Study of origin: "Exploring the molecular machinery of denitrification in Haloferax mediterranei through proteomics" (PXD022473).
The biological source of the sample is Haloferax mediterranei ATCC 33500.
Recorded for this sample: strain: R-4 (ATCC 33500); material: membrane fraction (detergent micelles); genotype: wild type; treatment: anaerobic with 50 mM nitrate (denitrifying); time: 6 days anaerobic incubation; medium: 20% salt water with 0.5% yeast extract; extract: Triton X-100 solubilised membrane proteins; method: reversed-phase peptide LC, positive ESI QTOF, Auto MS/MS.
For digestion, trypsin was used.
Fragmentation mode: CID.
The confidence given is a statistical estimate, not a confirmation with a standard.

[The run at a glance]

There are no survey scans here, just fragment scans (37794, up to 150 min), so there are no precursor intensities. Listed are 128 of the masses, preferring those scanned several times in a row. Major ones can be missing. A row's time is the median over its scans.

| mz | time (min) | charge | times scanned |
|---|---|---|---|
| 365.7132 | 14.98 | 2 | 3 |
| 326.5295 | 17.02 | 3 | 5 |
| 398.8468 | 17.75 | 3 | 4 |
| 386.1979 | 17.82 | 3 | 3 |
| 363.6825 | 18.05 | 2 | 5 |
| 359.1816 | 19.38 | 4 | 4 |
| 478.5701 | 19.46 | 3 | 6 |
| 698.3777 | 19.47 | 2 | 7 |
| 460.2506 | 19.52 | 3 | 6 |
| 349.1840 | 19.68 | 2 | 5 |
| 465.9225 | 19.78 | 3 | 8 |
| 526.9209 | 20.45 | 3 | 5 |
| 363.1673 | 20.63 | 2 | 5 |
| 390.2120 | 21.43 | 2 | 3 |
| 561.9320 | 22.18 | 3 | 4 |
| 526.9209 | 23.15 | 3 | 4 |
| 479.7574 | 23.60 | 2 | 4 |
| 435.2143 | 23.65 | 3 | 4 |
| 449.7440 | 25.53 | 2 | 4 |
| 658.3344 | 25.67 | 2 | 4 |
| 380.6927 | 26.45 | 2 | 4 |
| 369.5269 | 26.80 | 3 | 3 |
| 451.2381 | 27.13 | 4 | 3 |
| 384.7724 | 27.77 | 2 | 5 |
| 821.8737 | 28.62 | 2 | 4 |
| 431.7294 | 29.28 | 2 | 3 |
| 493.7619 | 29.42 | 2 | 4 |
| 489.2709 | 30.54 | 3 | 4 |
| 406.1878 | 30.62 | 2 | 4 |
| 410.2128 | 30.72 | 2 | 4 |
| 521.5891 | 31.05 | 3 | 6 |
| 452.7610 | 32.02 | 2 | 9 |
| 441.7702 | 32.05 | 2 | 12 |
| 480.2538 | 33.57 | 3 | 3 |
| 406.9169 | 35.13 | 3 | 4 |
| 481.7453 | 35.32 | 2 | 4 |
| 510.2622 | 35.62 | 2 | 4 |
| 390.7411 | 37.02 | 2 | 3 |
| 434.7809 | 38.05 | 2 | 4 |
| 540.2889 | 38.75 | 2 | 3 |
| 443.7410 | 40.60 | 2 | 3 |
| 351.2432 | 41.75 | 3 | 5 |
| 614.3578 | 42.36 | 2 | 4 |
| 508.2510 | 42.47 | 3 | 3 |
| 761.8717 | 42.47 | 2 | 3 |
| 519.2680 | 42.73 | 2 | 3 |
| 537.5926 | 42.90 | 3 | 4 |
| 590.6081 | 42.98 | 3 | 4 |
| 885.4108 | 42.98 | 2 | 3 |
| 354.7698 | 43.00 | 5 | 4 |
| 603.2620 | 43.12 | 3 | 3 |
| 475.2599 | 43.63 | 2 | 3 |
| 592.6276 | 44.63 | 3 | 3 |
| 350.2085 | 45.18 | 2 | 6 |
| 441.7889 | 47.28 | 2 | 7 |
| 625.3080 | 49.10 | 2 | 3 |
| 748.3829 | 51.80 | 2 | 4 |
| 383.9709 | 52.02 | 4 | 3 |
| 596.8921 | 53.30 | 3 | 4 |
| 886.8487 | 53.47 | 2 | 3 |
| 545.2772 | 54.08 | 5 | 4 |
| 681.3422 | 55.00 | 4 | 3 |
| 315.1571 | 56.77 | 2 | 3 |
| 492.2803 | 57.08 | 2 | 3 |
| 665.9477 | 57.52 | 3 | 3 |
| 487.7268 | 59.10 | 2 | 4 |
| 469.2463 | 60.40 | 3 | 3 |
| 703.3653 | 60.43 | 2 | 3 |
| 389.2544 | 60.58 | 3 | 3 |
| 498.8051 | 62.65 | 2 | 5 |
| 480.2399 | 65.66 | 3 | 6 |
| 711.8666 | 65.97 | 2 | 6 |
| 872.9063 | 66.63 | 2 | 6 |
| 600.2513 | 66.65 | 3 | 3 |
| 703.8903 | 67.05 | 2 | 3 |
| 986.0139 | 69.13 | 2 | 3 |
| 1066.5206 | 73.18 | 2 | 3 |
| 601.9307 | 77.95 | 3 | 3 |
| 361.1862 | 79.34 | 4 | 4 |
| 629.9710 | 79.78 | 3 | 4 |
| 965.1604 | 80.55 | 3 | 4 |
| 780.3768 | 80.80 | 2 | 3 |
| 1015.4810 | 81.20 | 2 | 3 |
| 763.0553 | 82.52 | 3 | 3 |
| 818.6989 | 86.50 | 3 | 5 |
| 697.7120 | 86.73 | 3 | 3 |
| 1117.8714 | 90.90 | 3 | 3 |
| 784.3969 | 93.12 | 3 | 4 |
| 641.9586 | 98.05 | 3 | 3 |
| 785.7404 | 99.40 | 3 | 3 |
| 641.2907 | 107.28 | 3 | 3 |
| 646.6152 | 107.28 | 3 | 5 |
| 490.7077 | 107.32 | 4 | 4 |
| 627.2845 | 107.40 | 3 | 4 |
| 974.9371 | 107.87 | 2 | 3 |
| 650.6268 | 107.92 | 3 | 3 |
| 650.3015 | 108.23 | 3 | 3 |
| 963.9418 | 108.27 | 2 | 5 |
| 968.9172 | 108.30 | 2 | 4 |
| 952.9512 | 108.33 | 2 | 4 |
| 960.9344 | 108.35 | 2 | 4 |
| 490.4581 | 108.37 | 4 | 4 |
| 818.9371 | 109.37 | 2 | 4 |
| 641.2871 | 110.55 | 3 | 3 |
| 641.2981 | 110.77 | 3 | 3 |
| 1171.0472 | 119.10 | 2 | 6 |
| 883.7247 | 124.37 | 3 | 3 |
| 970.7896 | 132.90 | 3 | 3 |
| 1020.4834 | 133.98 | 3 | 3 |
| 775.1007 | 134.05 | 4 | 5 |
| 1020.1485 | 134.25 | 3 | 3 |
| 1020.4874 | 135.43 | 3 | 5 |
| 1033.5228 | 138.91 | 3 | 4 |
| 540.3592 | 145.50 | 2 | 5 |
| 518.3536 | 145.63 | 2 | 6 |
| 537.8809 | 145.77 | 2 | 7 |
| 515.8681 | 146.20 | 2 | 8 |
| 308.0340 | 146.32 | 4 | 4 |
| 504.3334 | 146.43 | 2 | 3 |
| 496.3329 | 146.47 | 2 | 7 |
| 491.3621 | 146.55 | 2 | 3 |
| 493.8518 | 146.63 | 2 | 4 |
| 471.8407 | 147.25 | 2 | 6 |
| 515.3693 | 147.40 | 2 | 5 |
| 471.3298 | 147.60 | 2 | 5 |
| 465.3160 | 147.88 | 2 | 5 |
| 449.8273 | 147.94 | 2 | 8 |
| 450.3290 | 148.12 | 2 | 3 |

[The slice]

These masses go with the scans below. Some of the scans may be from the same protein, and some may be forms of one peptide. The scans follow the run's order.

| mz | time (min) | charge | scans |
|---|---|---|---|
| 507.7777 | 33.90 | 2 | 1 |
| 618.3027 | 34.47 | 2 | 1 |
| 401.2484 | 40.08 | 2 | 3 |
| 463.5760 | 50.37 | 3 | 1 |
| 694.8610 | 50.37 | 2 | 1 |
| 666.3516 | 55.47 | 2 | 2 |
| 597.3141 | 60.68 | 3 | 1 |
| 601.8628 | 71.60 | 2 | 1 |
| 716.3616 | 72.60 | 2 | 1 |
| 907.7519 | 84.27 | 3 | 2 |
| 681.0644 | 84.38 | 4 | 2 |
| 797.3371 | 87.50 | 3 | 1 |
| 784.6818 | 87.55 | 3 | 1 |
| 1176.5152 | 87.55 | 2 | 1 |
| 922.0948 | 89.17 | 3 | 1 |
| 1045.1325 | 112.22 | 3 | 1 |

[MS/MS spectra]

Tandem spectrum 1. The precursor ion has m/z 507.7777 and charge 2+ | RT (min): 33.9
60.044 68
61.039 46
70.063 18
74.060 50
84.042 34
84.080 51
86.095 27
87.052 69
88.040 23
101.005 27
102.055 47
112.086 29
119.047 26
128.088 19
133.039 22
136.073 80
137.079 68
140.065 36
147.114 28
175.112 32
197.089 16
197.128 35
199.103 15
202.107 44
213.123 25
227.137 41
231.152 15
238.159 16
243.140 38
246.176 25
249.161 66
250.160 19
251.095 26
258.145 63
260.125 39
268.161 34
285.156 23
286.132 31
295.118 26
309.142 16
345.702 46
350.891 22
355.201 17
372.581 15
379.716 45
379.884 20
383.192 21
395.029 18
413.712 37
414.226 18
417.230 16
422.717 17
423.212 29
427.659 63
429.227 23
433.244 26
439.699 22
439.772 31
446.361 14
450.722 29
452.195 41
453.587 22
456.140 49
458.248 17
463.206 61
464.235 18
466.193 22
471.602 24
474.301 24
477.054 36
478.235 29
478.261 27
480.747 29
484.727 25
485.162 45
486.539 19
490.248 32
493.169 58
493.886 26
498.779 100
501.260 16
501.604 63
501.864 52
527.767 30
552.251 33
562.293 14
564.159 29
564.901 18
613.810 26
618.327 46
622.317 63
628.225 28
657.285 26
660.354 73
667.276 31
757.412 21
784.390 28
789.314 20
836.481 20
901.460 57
Sequence: IGSPVADEVK
Confidence: confident, 98%
Assignments: 60.044 Imm-S, 70.063 Imm-P, 84.080 Imm-K-NH3, 86.095 Imm-L/I, 88.040 Imm-D, 102.055 Imm-E, 147.114 y1, 258.145 b3, 355.201 b4, 413.712 y8-H2O++, 422.717 y8++, 490.248 y4, 498.779 parent-H2O++, 622.317 b7-H2O, 660.354 y6, 757.412 y7, 901.460 y9

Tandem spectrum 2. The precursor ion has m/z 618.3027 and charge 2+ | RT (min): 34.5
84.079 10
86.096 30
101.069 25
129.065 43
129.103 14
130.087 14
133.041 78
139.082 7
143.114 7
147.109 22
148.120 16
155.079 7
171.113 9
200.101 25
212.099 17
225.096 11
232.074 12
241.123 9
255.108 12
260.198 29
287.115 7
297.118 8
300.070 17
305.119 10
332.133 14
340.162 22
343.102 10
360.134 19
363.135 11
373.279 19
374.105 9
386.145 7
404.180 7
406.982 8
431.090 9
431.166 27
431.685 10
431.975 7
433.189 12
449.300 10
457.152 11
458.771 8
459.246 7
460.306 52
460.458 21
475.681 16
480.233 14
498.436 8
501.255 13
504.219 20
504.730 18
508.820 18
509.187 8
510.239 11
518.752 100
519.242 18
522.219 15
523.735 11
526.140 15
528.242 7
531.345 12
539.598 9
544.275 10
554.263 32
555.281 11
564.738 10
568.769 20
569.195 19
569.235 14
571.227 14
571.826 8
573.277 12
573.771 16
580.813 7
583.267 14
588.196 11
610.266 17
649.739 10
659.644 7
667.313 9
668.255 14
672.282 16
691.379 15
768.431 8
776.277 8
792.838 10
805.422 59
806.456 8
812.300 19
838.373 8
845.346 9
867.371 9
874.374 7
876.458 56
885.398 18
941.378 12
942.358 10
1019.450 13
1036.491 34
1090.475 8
Sequence: AGAC(cam)ANC(cam)ASILK
Confidence: confident, 99%
Assignments: 86.096 Imm-L/I, 129.065 b2, 129.103 y1-H2O, 130.087 y1-NH3, 133.041 Imm-C(cam), 200.101 b3, 260.198 y2, 360.134 b4, 373.279 y3, 431.166 b5, 460.306 y4, 510.239 y9-NH3++, 518.752 y9++, 531.345 y5, 554.263 y10++, 573.771 y11-H2O++, 691.379 y6, 776.277 b8, 805.422 y7, 876.458 y8, 1019.450 y9-NH3, 1036.491 y9

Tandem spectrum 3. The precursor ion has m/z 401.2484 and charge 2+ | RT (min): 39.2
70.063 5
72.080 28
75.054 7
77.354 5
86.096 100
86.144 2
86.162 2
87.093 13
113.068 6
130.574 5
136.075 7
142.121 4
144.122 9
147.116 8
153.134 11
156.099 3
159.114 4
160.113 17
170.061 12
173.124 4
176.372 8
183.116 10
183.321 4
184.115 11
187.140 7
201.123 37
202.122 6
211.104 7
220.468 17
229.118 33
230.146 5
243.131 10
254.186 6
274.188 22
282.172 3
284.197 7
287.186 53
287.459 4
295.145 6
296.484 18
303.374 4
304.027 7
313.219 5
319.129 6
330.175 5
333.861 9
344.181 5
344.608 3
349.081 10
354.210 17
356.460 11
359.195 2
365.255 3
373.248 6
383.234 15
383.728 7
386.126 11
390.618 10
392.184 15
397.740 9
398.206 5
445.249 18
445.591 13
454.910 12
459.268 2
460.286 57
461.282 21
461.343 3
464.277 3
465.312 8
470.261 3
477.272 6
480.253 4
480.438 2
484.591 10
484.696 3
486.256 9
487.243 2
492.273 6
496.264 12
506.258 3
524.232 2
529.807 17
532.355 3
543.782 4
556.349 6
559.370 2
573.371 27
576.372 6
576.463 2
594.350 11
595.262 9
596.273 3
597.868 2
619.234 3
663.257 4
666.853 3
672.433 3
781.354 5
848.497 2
Sequence: EVLSVVR
Confidence: unlikely, 35%
Next best: anything else (likely, 65%)
Assignments: 72.080 Imm-V, 86.096 Imm-L/I, 201.123 a2, 211.104 b2-H2O, 229.118 b2, 274.188 y2, 287.186 y5++, 460.286 y4, 556.349 y5-NH3, 573.371 y5, 672.433 y6

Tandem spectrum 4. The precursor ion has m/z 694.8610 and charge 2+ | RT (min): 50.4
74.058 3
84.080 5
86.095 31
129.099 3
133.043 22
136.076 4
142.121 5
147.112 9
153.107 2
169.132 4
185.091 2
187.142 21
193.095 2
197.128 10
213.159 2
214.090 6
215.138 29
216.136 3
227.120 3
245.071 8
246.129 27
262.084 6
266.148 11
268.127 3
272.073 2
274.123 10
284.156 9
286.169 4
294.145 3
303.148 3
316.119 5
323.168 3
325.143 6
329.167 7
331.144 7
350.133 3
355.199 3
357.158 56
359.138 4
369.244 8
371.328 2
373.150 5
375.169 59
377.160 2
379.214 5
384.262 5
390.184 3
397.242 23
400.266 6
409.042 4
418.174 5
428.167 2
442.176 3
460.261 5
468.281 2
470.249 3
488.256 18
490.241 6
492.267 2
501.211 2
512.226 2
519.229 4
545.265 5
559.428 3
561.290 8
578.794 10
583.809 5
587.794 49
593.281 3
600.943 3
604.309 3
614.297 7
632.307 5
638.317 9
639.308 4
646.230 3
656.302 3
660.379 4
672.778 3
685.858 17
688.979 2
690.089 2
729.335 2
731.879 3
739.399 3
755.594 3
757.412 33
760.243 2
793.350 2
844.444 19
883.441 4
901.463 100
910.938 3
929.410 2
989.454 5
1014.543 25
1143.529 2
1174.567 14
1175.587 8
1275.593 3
Against scan 1, this peptide measures about 374.17 Da heavier. Recurring here: scan 1's y1, y7 and y9. Moved by the same mass: scan 1's b3 to 632.307 (b6 here).
Sequence: LTC(cam)IGSPVADEVK
Confidence: confident, 99%
Assignments: 84.080 Imm-K-NH3, 86.095 Imm-L/I, 133.043 Imm-C(cam), 147.112 y1, 185.091 internal SP, 187.142 a2, 197.128 b2-H2O, 215.138 b2, 246.129 internal C(cam)I-CO, 262.084 internal TC(cam), 274.123 internal C(cam)I, 331.144 internal C(cam)IG, 355.199 internal IGSP, 357.158 b3-H2O, 375.169 b3, 379.214 y7++, 418.174 internal C(cam)IGS, 460.261 a4, 470.249 b4-H2O, 488.256 b4, 545.265 b5, 561.290 y5, 578.794 y11-H2O++, 587.794 y11++, 604.309 a6, 614.297 b6-H2O, 632.307 b6, 638.317 y12++, 685.858 parent-H2O++, 739.399 y7-H2O, 757.412 y7, 844.444 y8, 883.441 y9-H2O, 901.463 y9, 1014.543 y10, 1143.529 b11, 1174.567 y11

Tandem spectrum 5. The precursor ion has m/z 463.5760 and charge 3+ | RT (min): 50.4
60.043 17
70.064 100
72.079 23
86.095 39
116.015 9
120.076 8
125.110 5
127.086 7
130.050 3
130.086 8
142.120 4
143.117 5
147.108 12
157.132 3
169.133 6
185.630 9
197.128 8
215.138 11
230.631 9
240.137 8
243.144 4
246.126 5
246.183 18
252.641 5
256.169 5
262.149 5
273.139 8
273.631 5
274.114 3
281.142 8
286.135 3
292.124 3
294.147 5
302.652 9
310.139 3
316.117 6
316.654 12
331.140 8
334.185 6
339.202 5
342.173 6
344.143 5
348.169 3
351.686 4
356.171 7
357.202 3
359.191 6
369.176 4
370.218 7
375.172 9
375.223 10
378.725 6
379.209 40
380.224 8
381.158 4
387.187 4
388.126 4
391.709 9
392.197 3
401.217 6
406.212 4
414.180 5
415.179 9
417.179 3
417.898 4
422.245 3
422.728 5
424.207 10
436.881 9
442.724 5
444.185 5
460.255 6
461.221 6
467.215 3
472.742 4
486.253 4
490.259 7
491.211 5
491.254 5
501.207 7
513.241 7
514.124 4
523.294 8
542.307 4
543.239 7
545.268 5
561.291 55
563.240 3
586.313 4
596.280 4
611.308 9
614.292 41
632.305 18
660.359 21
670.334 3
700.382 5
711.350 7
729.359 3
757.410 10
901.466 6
Same neutral mass as scan 4, at another charge and at about the same time. Recurring here: scan 4's b2, b3, b5, b6, y5, y7, y7++ and y9.
Sequence: LTC(cam)IGSPVADEVK
Confidence: confident, 99%
Assignments: 70.064 Imm-P, 72.079 Imm-V, 86.095 Imm-L/I, 130.086 y1-NH3, 197.128 b2-H2O, 215.138 b2, 246.183 y2, 281.142 y5++, 344.143 internal DEV, 375.172 b3, 375.223 y3, 379.209 y7++, 392.197 y11+++, 422.728 y8++, 442.724 y9-NH3++, 490.259 y4, 545.268 b5, 561.291 y5, 611.308 internal PVADEV, 614.292 b6-H2O, 632.305 b6, 660.359 y6, 711.350 b7-H2O, 729.359 b7, 757.410 y7, 901.466 y9

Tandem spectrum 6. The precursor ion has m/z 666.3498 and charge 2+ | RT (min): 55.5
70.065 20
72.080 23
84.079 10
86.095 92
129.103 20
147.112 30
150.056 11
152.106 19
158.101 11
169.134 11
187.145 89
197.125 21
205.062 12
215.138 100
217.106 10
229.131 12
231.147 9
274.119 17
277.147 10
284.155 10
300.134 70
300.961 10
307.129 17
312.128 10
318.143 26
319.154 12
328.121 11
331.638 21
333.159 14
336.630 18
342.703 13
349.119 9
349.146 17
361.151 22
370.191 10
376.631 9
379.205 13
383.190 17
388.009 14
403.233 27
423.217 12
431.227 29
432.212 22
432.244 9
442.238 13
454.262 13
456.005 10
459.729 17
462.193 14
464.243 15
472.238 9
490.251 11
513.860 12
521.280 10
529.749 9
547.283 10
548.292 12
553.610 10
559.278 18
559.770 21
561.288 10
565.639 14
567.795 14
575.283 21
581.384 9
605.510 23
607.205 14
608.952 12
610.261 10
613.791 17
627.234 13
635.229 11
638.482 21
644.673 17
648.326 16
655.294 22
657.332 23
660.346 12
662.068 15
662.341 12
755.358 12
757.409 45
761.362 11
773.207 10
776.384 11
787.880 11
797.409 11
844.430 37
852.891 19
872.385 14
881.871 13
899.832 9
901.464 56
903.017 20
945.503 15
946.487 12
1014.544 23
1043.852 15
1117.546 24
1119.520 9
Against scan 5, the neutral mass is about 57.02 Da lighter. The peaks in common include scan 5's b2, y4, y5, y6, y7, y7++ and y9. Moved by the same mass: that scan's b3 to 318.143, b6 to 575.283.
Sequence: LTCIGSPVADEVK
Confidence: confident, 99%
Assignments: 70.065 Imm-P, 72.080 Imm-V, 84.079 Imm-K-NH3, 86.095 Imm-L/I, 129.103 y1-H2O, 147.112 y1, 187.145 a2, 197.125 b2-H2O, 205.062 internal TC, 215.138 b2, 274.119 internal CIG, 300.134 b3-H2O, 318.143 b3, 361.151 internal CIGS, 379.205 y7++, 383.190 internal PVAD, 403.233 a4, 431.227 b4, 442.238 y9-H2O++, 472.238 y4-H2O, 490.251 y4, 559.278 y11++, 561.288 y5, 575.283 b6, 657.332 parent-H2O++, 660.346 y6, 757.409 y7, 844.430 y8, 901.464 y9, 1014.544 y10, 1117.546 y11

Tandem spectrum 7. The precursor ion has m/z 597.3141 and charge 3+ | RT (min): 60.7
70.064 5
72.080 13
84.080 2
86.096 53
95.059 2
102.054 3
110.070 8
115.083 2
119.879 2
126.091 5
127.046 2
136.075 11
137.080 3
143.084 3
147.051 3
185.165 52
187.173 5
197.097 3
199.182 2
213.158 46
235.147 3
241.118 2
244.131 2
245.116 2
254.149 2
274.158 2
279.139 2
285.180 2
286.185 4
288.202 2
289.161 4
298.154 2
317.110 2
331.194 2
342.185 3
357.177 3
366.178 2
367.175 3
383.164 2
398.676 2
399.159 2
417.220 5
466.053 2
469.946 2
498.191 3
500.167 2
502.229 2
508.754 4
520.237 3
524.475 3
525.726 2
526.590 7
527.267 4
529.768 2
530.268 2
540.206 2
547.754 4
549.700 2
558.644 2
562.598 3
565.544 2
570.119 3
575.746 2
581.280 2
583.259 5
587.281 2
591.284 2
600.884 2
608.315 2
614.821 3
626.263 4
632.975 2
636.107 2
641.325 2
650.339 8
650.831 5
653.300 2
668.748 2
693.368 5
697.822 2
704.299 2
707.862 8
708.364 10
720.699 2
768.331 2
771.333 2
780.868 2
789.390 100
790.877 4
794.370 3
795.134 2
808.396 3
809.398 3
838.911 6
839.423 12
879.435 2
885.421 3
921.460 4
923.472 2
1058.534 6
Sequence: IVYNAK(carb)HLDYLQNR
Confidence: likely, 80%
Next best: anything else (unlikely, 20%)
Assignments: 72.080 Imm-V, 86.096 Imm-L/I, 110.070 Imm-H, 136.075 Imm-Y, 137.080 Imm-Y M+1, 185.165 a2, 213.158 b2, 289.161 y2, 366.178 internal HLD, 417.220 y3, 520.237 internal DYLQ, 529.768 y8++, 530.268 y8++ M+1, 650.831 y10++, 693.368 y5, 707.862 y11++, 708.364 y11++ M+1, 780.868 y12-NH3++, 789.390 y12++, 808.396 y6, 1058.534 y8

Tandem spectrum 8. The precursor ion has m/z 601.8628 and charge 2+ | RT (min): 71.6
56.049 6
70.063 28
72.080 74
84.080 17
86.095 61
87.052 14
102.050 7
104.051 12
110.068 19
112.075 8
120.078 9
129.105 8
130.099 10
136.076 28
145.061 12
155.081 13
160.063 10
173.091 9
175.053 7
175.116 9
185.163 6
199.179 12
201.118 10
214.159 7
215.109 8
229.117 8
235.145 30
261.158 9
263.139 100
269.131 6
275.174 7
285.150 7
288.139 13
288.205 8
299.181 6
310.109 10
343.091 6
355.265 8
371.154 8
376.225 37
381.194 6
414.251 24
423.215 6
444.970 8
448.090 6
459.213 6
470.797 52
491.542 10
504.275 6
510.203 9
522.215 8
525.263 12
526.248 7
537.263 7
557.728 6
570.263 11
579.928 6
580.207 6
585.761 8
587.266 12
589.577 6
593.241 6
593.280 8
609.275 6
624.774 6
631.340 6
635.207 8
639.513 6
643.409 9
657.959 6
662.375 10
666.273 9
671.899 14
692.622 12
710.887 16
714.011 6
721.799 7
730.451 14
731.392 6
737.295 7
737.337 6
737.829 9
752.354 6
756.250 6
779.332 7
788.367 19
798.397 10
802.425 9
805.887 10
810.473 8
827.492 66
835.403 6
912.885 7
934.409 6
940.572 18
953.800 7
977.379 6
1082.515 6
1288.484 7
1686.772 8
Sequence: VYLPSIVAVNK
Confidence: likely, 65%
Next best: anything else (unlikely, 35%)
Assignments: 70.063 Imm-P, 72.080 Imm-V, 84.080 Imm-K-NH3, 86.095 Imm-L/I, 136.076 Imm-Y, 235.145 a2, 261.158 y2, 263.139 b2, 376.225 b3, 414.251 y8++, 470.797 y9++, 643.409 y6, 730.451 y7, 810.473 y8-NH3, 827.492 y8, 940.572 y9

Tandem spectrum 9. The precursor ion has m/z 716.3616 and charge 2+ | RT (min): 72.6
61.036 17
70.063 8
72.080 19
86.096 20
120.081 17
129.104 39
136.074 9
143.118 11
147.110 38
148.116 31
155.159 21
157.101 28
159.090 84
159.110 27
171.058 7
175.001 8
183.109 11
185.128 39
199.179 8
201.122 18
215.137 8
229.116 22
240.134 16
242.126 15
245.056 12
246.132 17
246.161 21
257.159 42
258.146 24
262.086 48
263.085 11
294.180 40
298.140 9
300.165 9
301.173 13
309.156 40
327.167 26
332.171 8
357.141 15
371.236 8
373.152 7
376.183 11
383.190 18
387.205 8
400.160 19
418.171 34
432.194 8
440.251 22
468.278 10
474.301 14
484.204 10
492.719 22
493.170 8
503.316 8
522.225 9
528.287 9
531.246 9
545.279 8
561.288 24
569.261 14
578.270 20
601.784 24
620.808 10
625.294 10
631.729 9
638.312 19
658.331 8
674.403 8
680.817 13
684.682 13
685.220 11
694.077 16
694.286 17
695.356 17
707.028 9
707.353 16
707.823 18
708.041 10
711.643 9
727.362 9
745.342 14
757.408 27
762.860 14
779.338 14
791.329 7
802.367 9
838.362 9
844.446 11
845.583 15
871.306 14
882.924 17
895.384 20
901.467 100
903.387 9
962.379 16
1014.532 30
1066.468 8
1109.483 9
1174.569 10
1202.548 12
Relative to scan 4, this peptide measures about 43.00 Da heavier. Recurring here: that scan's y1, y5, y7, y8, y9, y10, y11 and y12++. Shifted by that mass: scan 4's b2 to 258.146, b3 to 418.171.
Sequence: (carb)-LTC(cam)IGSPVADEVK
Confidence: probable, 85%
Next best: anything else (unlikely, 15%)
Assignments: 70.063 Imm-P, 72.080 Imm-V, 86.096 Imm-L/I, 129.104 a1, 147.110 y1, 240.134 b2-H2O, 258.146 b2, 383.190 internal PVAD, 400.160 b3-H2O, 418.171 b3, 561.288 y5, 638.312 y12++, 707.353 parent-H2O++, 757.408 y7, 844.446 y8, 901.467 y9, 1014.532 y10, 1174.569 y11

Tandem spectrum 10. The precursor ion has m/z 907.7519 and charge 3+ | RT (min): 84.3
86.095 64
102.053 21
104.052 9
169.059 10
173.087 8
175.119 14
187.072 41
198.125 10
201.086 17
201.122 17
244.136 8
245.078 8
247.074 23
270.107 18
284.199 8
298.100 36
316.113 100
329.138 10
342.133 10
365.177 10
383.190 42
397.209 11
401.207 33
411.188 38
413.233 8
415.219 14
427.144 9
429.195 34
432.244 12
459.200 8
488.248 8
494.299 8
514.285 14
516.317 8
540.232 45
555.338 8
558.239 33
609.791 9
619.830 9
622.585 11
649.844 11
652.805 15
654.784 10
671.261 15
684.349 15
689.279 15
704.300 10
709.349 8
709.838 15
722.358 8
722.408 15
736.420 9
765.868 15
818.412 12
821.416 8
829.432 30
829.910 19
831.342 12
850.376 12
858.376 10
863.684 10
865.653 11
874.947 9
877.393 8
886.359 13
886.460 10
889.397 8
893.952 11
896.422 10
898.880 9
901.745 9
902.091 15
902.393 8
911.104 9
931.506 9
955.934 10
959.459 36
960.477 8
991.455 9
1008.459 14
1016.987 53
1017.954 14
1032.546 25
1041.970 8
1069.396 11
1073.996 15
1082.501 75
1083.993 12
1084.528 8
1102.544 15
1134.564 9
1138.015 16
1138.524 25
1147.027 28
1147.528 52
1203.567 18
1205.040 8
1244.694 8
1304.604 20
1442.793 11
Sequence: EGEIEMDMQQILSDEEVNDKNVR
Confidence: confident, 99%
Assignments: 86.095 Imm-L/I, 102.053 a1, 104.052 Imm-M, 169.059 b2-H2O, 175.119 y1, 187.072 b2, 201.122 internal LS, 245.078 internal DE, 247.074 internal MD, 298.100 b3-H2O, 316.113 b3, 411.188 b4-H2O, 429.195 b4, 516.317 y4, 540.232 b5-H2O, 558.239 b5, 652.805 y11++, 671.261 b6-H2O, 689.279 b6, 709.349 y12++, 821.416 y14-NH3++, 829.910 y14++, 893.952 y15++, 901.745 parent-H2O+++, 959.459 y16++, 1008.459 y17-NH3++, 1016.987 y17++, 1073.996 y18-NH3++, 1082.501 y18++, 1084.528 y9-H2O, 1102.544 y9, 1138.015 y19-H2O++, 1138.524 y19-NH3++, 1147.027 y19++, 1147.528 y19++ M+1, 1203.567 y20++, 1304.604 y11

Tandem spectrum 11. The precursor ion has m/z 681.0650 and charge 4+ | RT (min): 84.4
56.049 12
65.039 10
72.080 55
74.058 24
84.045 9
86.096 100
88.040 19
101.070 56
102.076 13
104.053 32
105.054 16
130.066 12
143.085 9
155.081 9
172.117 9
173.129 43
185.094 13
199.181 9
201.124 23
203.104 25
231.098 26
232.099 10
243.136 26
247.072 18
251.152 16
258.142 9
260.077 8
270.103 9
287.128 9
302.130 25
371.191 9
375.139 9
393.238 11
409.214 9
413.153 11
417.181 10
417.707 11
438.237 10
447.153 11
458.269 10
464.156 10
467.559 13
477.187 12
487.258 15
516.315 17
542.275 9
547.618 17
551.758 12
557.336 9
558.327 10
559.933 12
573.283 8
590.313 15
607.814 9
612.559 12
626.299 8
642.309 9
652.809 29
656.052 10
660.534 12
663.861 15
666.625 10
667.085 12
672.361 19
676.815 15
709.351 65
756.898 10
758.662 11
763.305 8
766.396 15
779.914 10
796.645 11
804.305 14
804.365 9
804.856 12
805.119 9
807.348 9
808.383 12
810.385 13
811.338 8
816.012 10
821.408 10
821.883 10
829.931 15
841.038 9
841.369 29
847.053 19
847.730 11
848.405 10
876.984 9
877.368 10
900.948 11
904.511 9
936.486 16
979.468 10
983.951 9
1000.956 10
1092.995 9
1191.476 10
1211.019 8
Sequence: EGEIEMDMQQILSDEEVNDKNVR
Confidence: probable, 90%
Assignments: 72.080 Imm-V, 84.045 Imm-E-H2O, 86.096 Imm-L/I, 88.040 Imm-D, 101.070 Imm-Q, 104.053 Imm-M, 487.258 y8++, 652.809 y11++, 676.815 parent-NH3++++, 709.351 y12++, 756.898 y13-H2O++, 804.305 b7, 821.408 y14-NH3++, 829.931 y14++, 1191.476 b10

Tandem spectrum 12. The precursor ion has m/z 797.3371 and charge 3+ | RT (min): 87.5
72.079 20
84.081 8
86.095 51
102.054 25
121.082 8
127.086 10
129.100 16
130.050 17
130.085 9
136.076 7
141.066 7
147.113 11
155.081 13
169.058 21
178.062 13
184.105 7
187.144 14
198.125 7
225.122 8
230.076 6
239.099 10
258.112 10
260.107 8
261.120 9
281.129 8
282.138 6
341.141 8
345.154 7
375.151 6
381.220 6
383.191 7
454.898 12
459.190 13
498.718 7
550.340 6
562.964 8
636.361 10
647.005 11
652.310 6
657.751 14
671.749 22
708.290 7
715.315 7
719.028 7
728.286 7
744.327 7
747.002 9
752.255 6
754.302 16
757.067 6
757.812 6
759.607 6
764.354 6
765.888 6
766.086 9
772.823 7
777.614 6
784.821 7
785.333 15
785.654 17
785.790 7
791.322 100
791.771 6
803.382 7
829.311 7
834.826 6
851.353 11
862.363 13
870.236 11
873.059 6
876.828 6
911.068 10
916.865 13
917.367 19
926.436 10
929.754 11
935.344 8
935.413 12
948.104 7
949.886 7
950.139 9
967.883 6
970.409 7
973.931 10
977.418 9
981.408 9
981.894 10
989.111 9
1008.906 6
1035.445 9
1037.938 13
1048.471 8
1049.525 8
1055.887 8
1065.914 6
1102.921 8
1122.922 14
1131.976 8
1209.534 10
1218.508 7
Sequence: EGEIEMDMQQILSDEEVNDK and a potassium ion in place of a proton (+37.956 Da), position not fixed by the fragments
Confidence: unlikely, 30%
Next best: anything else (likely, 70%)
Assignments: 72.079 Imm-V, 84.081 Imm-K-NH3, 86.095 Imm-L/I, 102.054 a1, 129.100 y1-H2O, 130.085 y1-NH3, 147.113 y1, 169.058 b2-H2O, 459.190 y8-H2O++, 715.315 y6-H2O, 791.322 parent-H2O+++, 851.353 y14++, 916.865 y15++, 917.367 y8-H2O, 935.413 y8, 981.408 y16++, 1037.938 y17++, 1048.471 y9

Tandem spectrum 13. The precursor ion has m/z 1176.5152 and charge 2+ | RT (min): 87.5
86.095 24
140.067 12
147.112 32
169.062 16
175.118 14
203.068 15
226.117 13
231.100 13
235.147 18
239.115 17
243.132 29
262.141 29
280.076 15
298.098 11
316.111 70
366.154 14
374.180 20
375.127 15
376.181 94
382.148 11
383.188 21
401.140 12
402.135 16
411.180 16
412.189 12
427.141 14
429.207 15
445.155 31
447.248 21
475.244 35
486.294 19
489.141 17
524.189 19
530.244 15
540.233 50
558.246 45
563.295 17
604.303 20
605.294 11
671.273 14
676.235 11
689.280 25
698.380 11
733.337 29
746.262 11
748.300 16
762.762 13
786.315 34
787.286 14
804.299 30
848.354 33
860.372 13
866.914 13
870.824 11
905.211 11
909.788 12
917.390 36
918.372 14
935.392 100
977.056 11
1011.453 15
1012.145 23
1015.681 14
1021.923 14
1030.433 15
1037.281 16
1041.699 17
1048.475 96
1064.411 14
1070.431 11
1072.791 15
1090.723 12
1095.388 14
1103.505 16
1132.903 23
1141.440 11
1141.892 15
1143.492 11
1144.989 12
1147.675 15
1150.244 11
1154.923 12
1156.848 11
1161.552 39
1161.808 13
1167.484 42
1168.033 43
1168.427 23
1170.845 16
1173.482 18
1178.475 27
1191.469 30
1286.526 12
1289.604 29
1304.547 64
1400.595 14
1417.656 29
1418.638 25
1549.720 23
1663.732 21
Relative to scan 10, this peptide measures about 369.22 Da lighter. The peaks in common include scan 10's b3, b5 and b6. Moved by the same mass: that scan's y9 to 733.337 (y6 here), y11 to 935.392 (y8 here).
Sequence: EGEIEMDMQQILSDEEVNDK
Confidence: confident, 98%
Assignments: 86.095 Imm-L/I, 147.112 y1, 169.062 b2-H2O, 243.132 internal EI, 262.141 y2, 298.098 b3-H2O, 316.111 b3, 376.181 y3, 411.180 b4-H2O, 475.244 y4, 530.244 a5, 540.233 b5-H2O, 558.246 b5, 604.303 y5, 671.273 b6-H2O, 689.280 b6, 733.337 y6, 804.299 b7, 848.354 y7, 917.390 y8-H2O, 918.372 y8-NH3, 935.392 y8, 1048.475 y9, 1161.552 y10, 1191.469 b10, 1286.526 b11-H2O, 1289.604 y11, 1304.547 b11, 1400.595 b12-NH3, 1417.656 b12, 1663.732 y14

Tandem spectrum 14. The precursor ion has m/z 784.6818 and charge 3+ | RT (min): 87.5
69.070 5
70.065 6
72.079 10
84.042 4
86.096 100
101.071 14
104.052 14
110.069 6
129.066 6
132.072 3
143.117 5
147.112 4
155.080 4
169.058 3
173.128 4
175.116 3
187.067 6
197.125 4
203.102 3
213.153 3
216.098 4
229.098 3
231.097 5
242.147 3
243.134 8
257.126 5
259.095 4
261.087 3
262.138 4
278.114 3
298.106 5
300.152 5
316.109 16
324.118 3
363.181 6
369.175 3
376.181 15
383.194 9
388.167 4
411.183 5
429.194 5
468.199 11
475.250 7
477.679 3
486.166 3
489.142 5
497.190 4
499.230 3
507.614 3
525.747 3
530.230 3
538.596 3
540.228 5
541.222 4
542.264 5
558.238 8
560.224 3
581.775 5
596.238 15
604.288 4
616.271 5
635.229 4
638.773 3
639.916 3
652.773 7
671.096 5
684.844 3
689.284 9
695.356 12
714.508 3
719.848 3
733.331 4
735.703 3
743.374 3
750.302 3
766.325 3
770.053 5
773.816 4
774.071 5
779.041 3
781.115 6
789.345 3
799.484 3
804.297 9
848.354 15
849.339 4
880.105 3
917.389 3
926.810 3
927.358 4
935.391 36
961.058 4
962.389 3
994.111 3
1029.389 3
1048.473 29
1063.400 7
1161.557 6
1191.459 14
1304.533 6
Same neutral mass as scan 13, in a different charge state and at about the same time. Shared peaks include scan 13's y3, y4, y5, y6, y7, y8, y9 and y10.
Sequence: EGEIEMDMQQILSDEEVNDK
Confidence: confident, 99%
Assignments: 72.079 Imm-V, 86.096 Imm-L/I, 101.071 Imm-Q, 104.052 Imm-M, 147.112 y1, 169.058 b2-H2O, 187.067 b2, 242.147 internal QI, 243.134 internal EI, 261.087 internal EM, 262.138 y2, 298.106 b3-H2O, 300.152 internal GEI, 316.109 b3, 376.181 y3, 411.183 b4-H2O, 429.194 b4, 468.199 y8++, 475.250 y4, 540.228 b5-H2O, 558.238 b5, 604.288 y5, 689.284 b6, 733.331 y6, 804.297 b7, 848.354 y7, 917.389 y8-H2O, 935.391 y8, 1048.473 y9, 1063.400 b9, 1161.557 y10, 1191.459 b10, 1304.533 b11

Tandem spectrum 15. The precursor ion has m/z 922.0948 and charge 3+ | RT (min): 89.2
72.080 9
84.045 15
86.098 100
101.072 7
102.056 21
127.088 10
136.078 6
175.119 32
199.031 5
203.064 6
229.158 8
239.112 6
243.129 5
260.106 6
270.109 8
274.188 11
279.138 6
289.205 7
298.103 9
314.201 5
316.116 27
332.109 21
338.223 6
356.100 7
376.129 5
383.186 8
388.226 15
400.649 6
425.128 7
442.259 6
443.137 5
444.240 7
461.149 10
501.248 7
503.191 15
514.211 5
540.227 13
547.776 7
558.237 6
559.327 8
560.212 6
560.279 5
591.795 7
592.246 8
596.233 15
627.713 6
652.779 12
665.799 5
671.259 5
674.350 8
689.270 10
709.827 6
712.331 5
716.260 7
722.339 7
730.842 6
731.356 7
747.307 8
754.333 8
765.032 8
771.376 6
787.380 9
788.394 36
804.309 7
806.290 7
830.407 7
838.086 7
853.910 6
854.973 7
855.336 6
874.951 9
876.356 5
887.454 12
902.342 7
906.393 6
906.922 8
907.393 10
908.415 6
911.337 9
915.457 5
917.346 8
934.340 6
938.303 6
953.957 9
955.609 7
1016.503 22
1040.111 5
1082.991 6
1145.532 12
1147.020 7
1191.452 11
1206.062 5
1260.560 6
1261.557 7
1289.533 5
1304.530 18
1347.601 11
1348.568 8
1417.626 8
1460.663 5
Relative to scan 10, the neutral mass is about 43.03 Da heavier. Recurring here: scan 10's b3, b5, b6 and y1. Shifted by that mass, divided by the ion's charge: that scan's y15++ to 915.457.
Sequence: EGEIEMDMQQILSDEEVNDK(carb)NVR
Confidence: probable, 90%
Assignments: 72.080 Imm-V, 86.098 Imm-L/I, 102.056 a1, 175.119 y1, 203.064 internal SD, 260.106 internal MQ, 274.188 y2, 298.103 b3-H2O, 316.116 b3, 332.109 internal SDE, 388.226 y3, 442.259 internal QILS, 444.240 y7++, 461.149 internal SDEE, 501.248 internal MQQI, 503.191 internal DMQQ, 540.227 b5-H2O, 558.237 b5, 559.327 y4, 665.799 y11-NH3++, 671.259 b6-H2O, 674.350 y5, 689.270 b6, 722.339 y12-NH3++, 730.842 y12++, 771.376 y6-NH3, 787.380 y13++, 788.394 y6, 804.309 b7, 887.454 y7, 906.922 y15-NH3++, 915.457 y15++, 917.346 b8-H2O, 1016.503 y8, 1145.532 y9, 1191.452 b10, 1260.560 y10, 1261.557 y10 M+1, 1304.530 b11, 1347.601 y11, 1417.626 b12, 1460.663 y12

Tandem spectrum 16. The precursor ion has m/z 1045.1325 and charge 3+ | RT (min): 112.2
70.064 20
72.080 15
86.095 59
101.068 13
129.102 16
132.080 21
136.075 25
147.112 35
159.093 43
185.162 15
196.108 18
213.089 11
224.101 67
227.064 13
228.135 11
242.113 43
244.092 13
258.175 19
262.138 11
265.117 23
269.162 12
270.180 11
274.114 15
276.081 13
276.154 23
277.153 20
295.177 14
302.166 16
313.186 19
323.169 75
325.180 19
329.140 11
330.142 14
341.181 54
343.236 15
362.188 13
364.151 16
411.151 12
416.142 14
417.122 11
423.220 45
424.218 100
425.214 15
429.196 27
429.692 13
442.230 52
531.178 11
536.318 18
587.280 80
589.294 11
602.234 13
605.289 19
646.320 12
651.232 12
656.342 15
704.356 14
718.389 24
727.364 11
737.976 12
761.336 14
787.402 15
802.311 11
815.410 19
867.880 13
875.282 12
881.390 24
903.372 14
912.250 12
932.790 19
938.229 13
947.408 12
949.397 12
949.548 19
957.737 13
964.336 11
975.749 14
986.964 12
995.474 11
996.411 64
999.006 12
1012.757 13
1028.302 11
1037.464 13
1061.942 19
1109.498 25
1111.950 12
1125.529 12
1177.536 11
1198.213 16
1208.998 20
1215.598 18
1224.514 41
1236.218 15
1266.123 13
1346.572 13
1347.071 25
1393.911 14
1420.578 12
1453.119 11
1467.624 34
Sequence: (carb)-PTVTYLNYEALDDQGWDLDDDDLFEK
Confidence: probable, 90%
Assignments: 70.064 Imm-P, 72.080 Imm-V, 86.095 Imm-L/I, 129.102 y1-H2O, 136.075 Imm-Y, 147.112 y1, 159.093 Imm-W, 224.101 b2-H2O, 228.135 internal LN, 242.113 b2, 244.092 internal DQ, 265.117 internal TY, 276.154 y2, 277.153 internal YL, 313.186 a3, 323.169 b3-H2O, 341.181 b3, 364.151 internal YEA, 416.142 internal DDQG, 423.220 y3, 424.218 b4-H2O, 429.196 internal EALD, 442.230 b4, 536.318 y4, 587.280 b5-H2O, 605.289 b5, 718.389 b6, 881.390 y7, 995.474 b8, 996.411 y8, 1109.498 y9, 1177.536 b10-H2O, 1224.514 y10, 1346.572 y22++, 1347.071 y22++ M+1, 1467.624 y12

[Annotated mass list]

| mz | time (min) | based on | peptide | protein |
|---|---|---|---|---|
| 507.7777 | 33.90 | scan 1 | IGSPVADEVK | fdx |
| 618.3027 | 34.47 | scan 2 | AGAC(cam)ANC(cam)ASILK | fdx |
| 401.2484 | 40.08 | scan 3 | EVLSVVR (only a guess) | drg, if the peptide is right |
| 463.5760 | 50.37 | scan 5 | LTC(cam)IGSPVADEVK | fdx |
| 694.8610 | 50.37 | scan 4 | LTC(cam)IGSPVADEVK | fdx |
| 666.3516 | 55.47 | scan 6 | LTCIGSPVADEVK | fdx |
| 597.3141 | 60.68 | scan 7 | IVYNAK(carb)HLDYLQNR (uncertain) | fdx, if the peptide is right |
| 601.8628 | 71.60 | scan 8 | VYLPSIVAVNK (uncertain) | drg, if the peptide is right |
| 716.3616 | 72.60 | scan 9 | (carb)-LTC(cam)IGSPVADEVK | fdx |
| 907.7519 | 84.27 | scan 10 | EGEIEMDMQQILSDEEVNDKNVR | fdx |
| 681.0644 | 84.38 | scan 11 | EGEIEMDMQQILSDEEVNDKNVR | fdx |
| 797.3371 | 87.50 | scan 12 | EGEIEMDMQQILSDEEVNDK + a potassium ion in place of a proton (+37.956 Da) (site open) (only a guess) | fdx, if the peptide is right |
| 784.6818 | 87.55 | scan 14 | EGEIEMDMQQILSDEEVNDK | fdx |
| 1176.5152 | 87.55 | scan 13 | EGEIEMDMQQILSDEEVNDK | fdx |
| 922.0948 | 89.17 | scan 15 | EGEIEMDMQQILSDEEVNDK(carb)NVR | fdx |
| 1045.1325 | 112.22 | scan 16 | (carb)-PTVTYLNYEALDDQGWDLDDDDLFEK | fdx |

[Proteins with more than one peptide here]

- Scans 1, 2, 4, 5, 6, 9, 10, 11, 13, 14, 15 and 16: 6 peptides of (2Fe-2S)-binding protein (fdx, I3R8W4). These scans cover residues 2-27 and 66-113 of its 129 residues. Scans 7 and 12 may belong here too.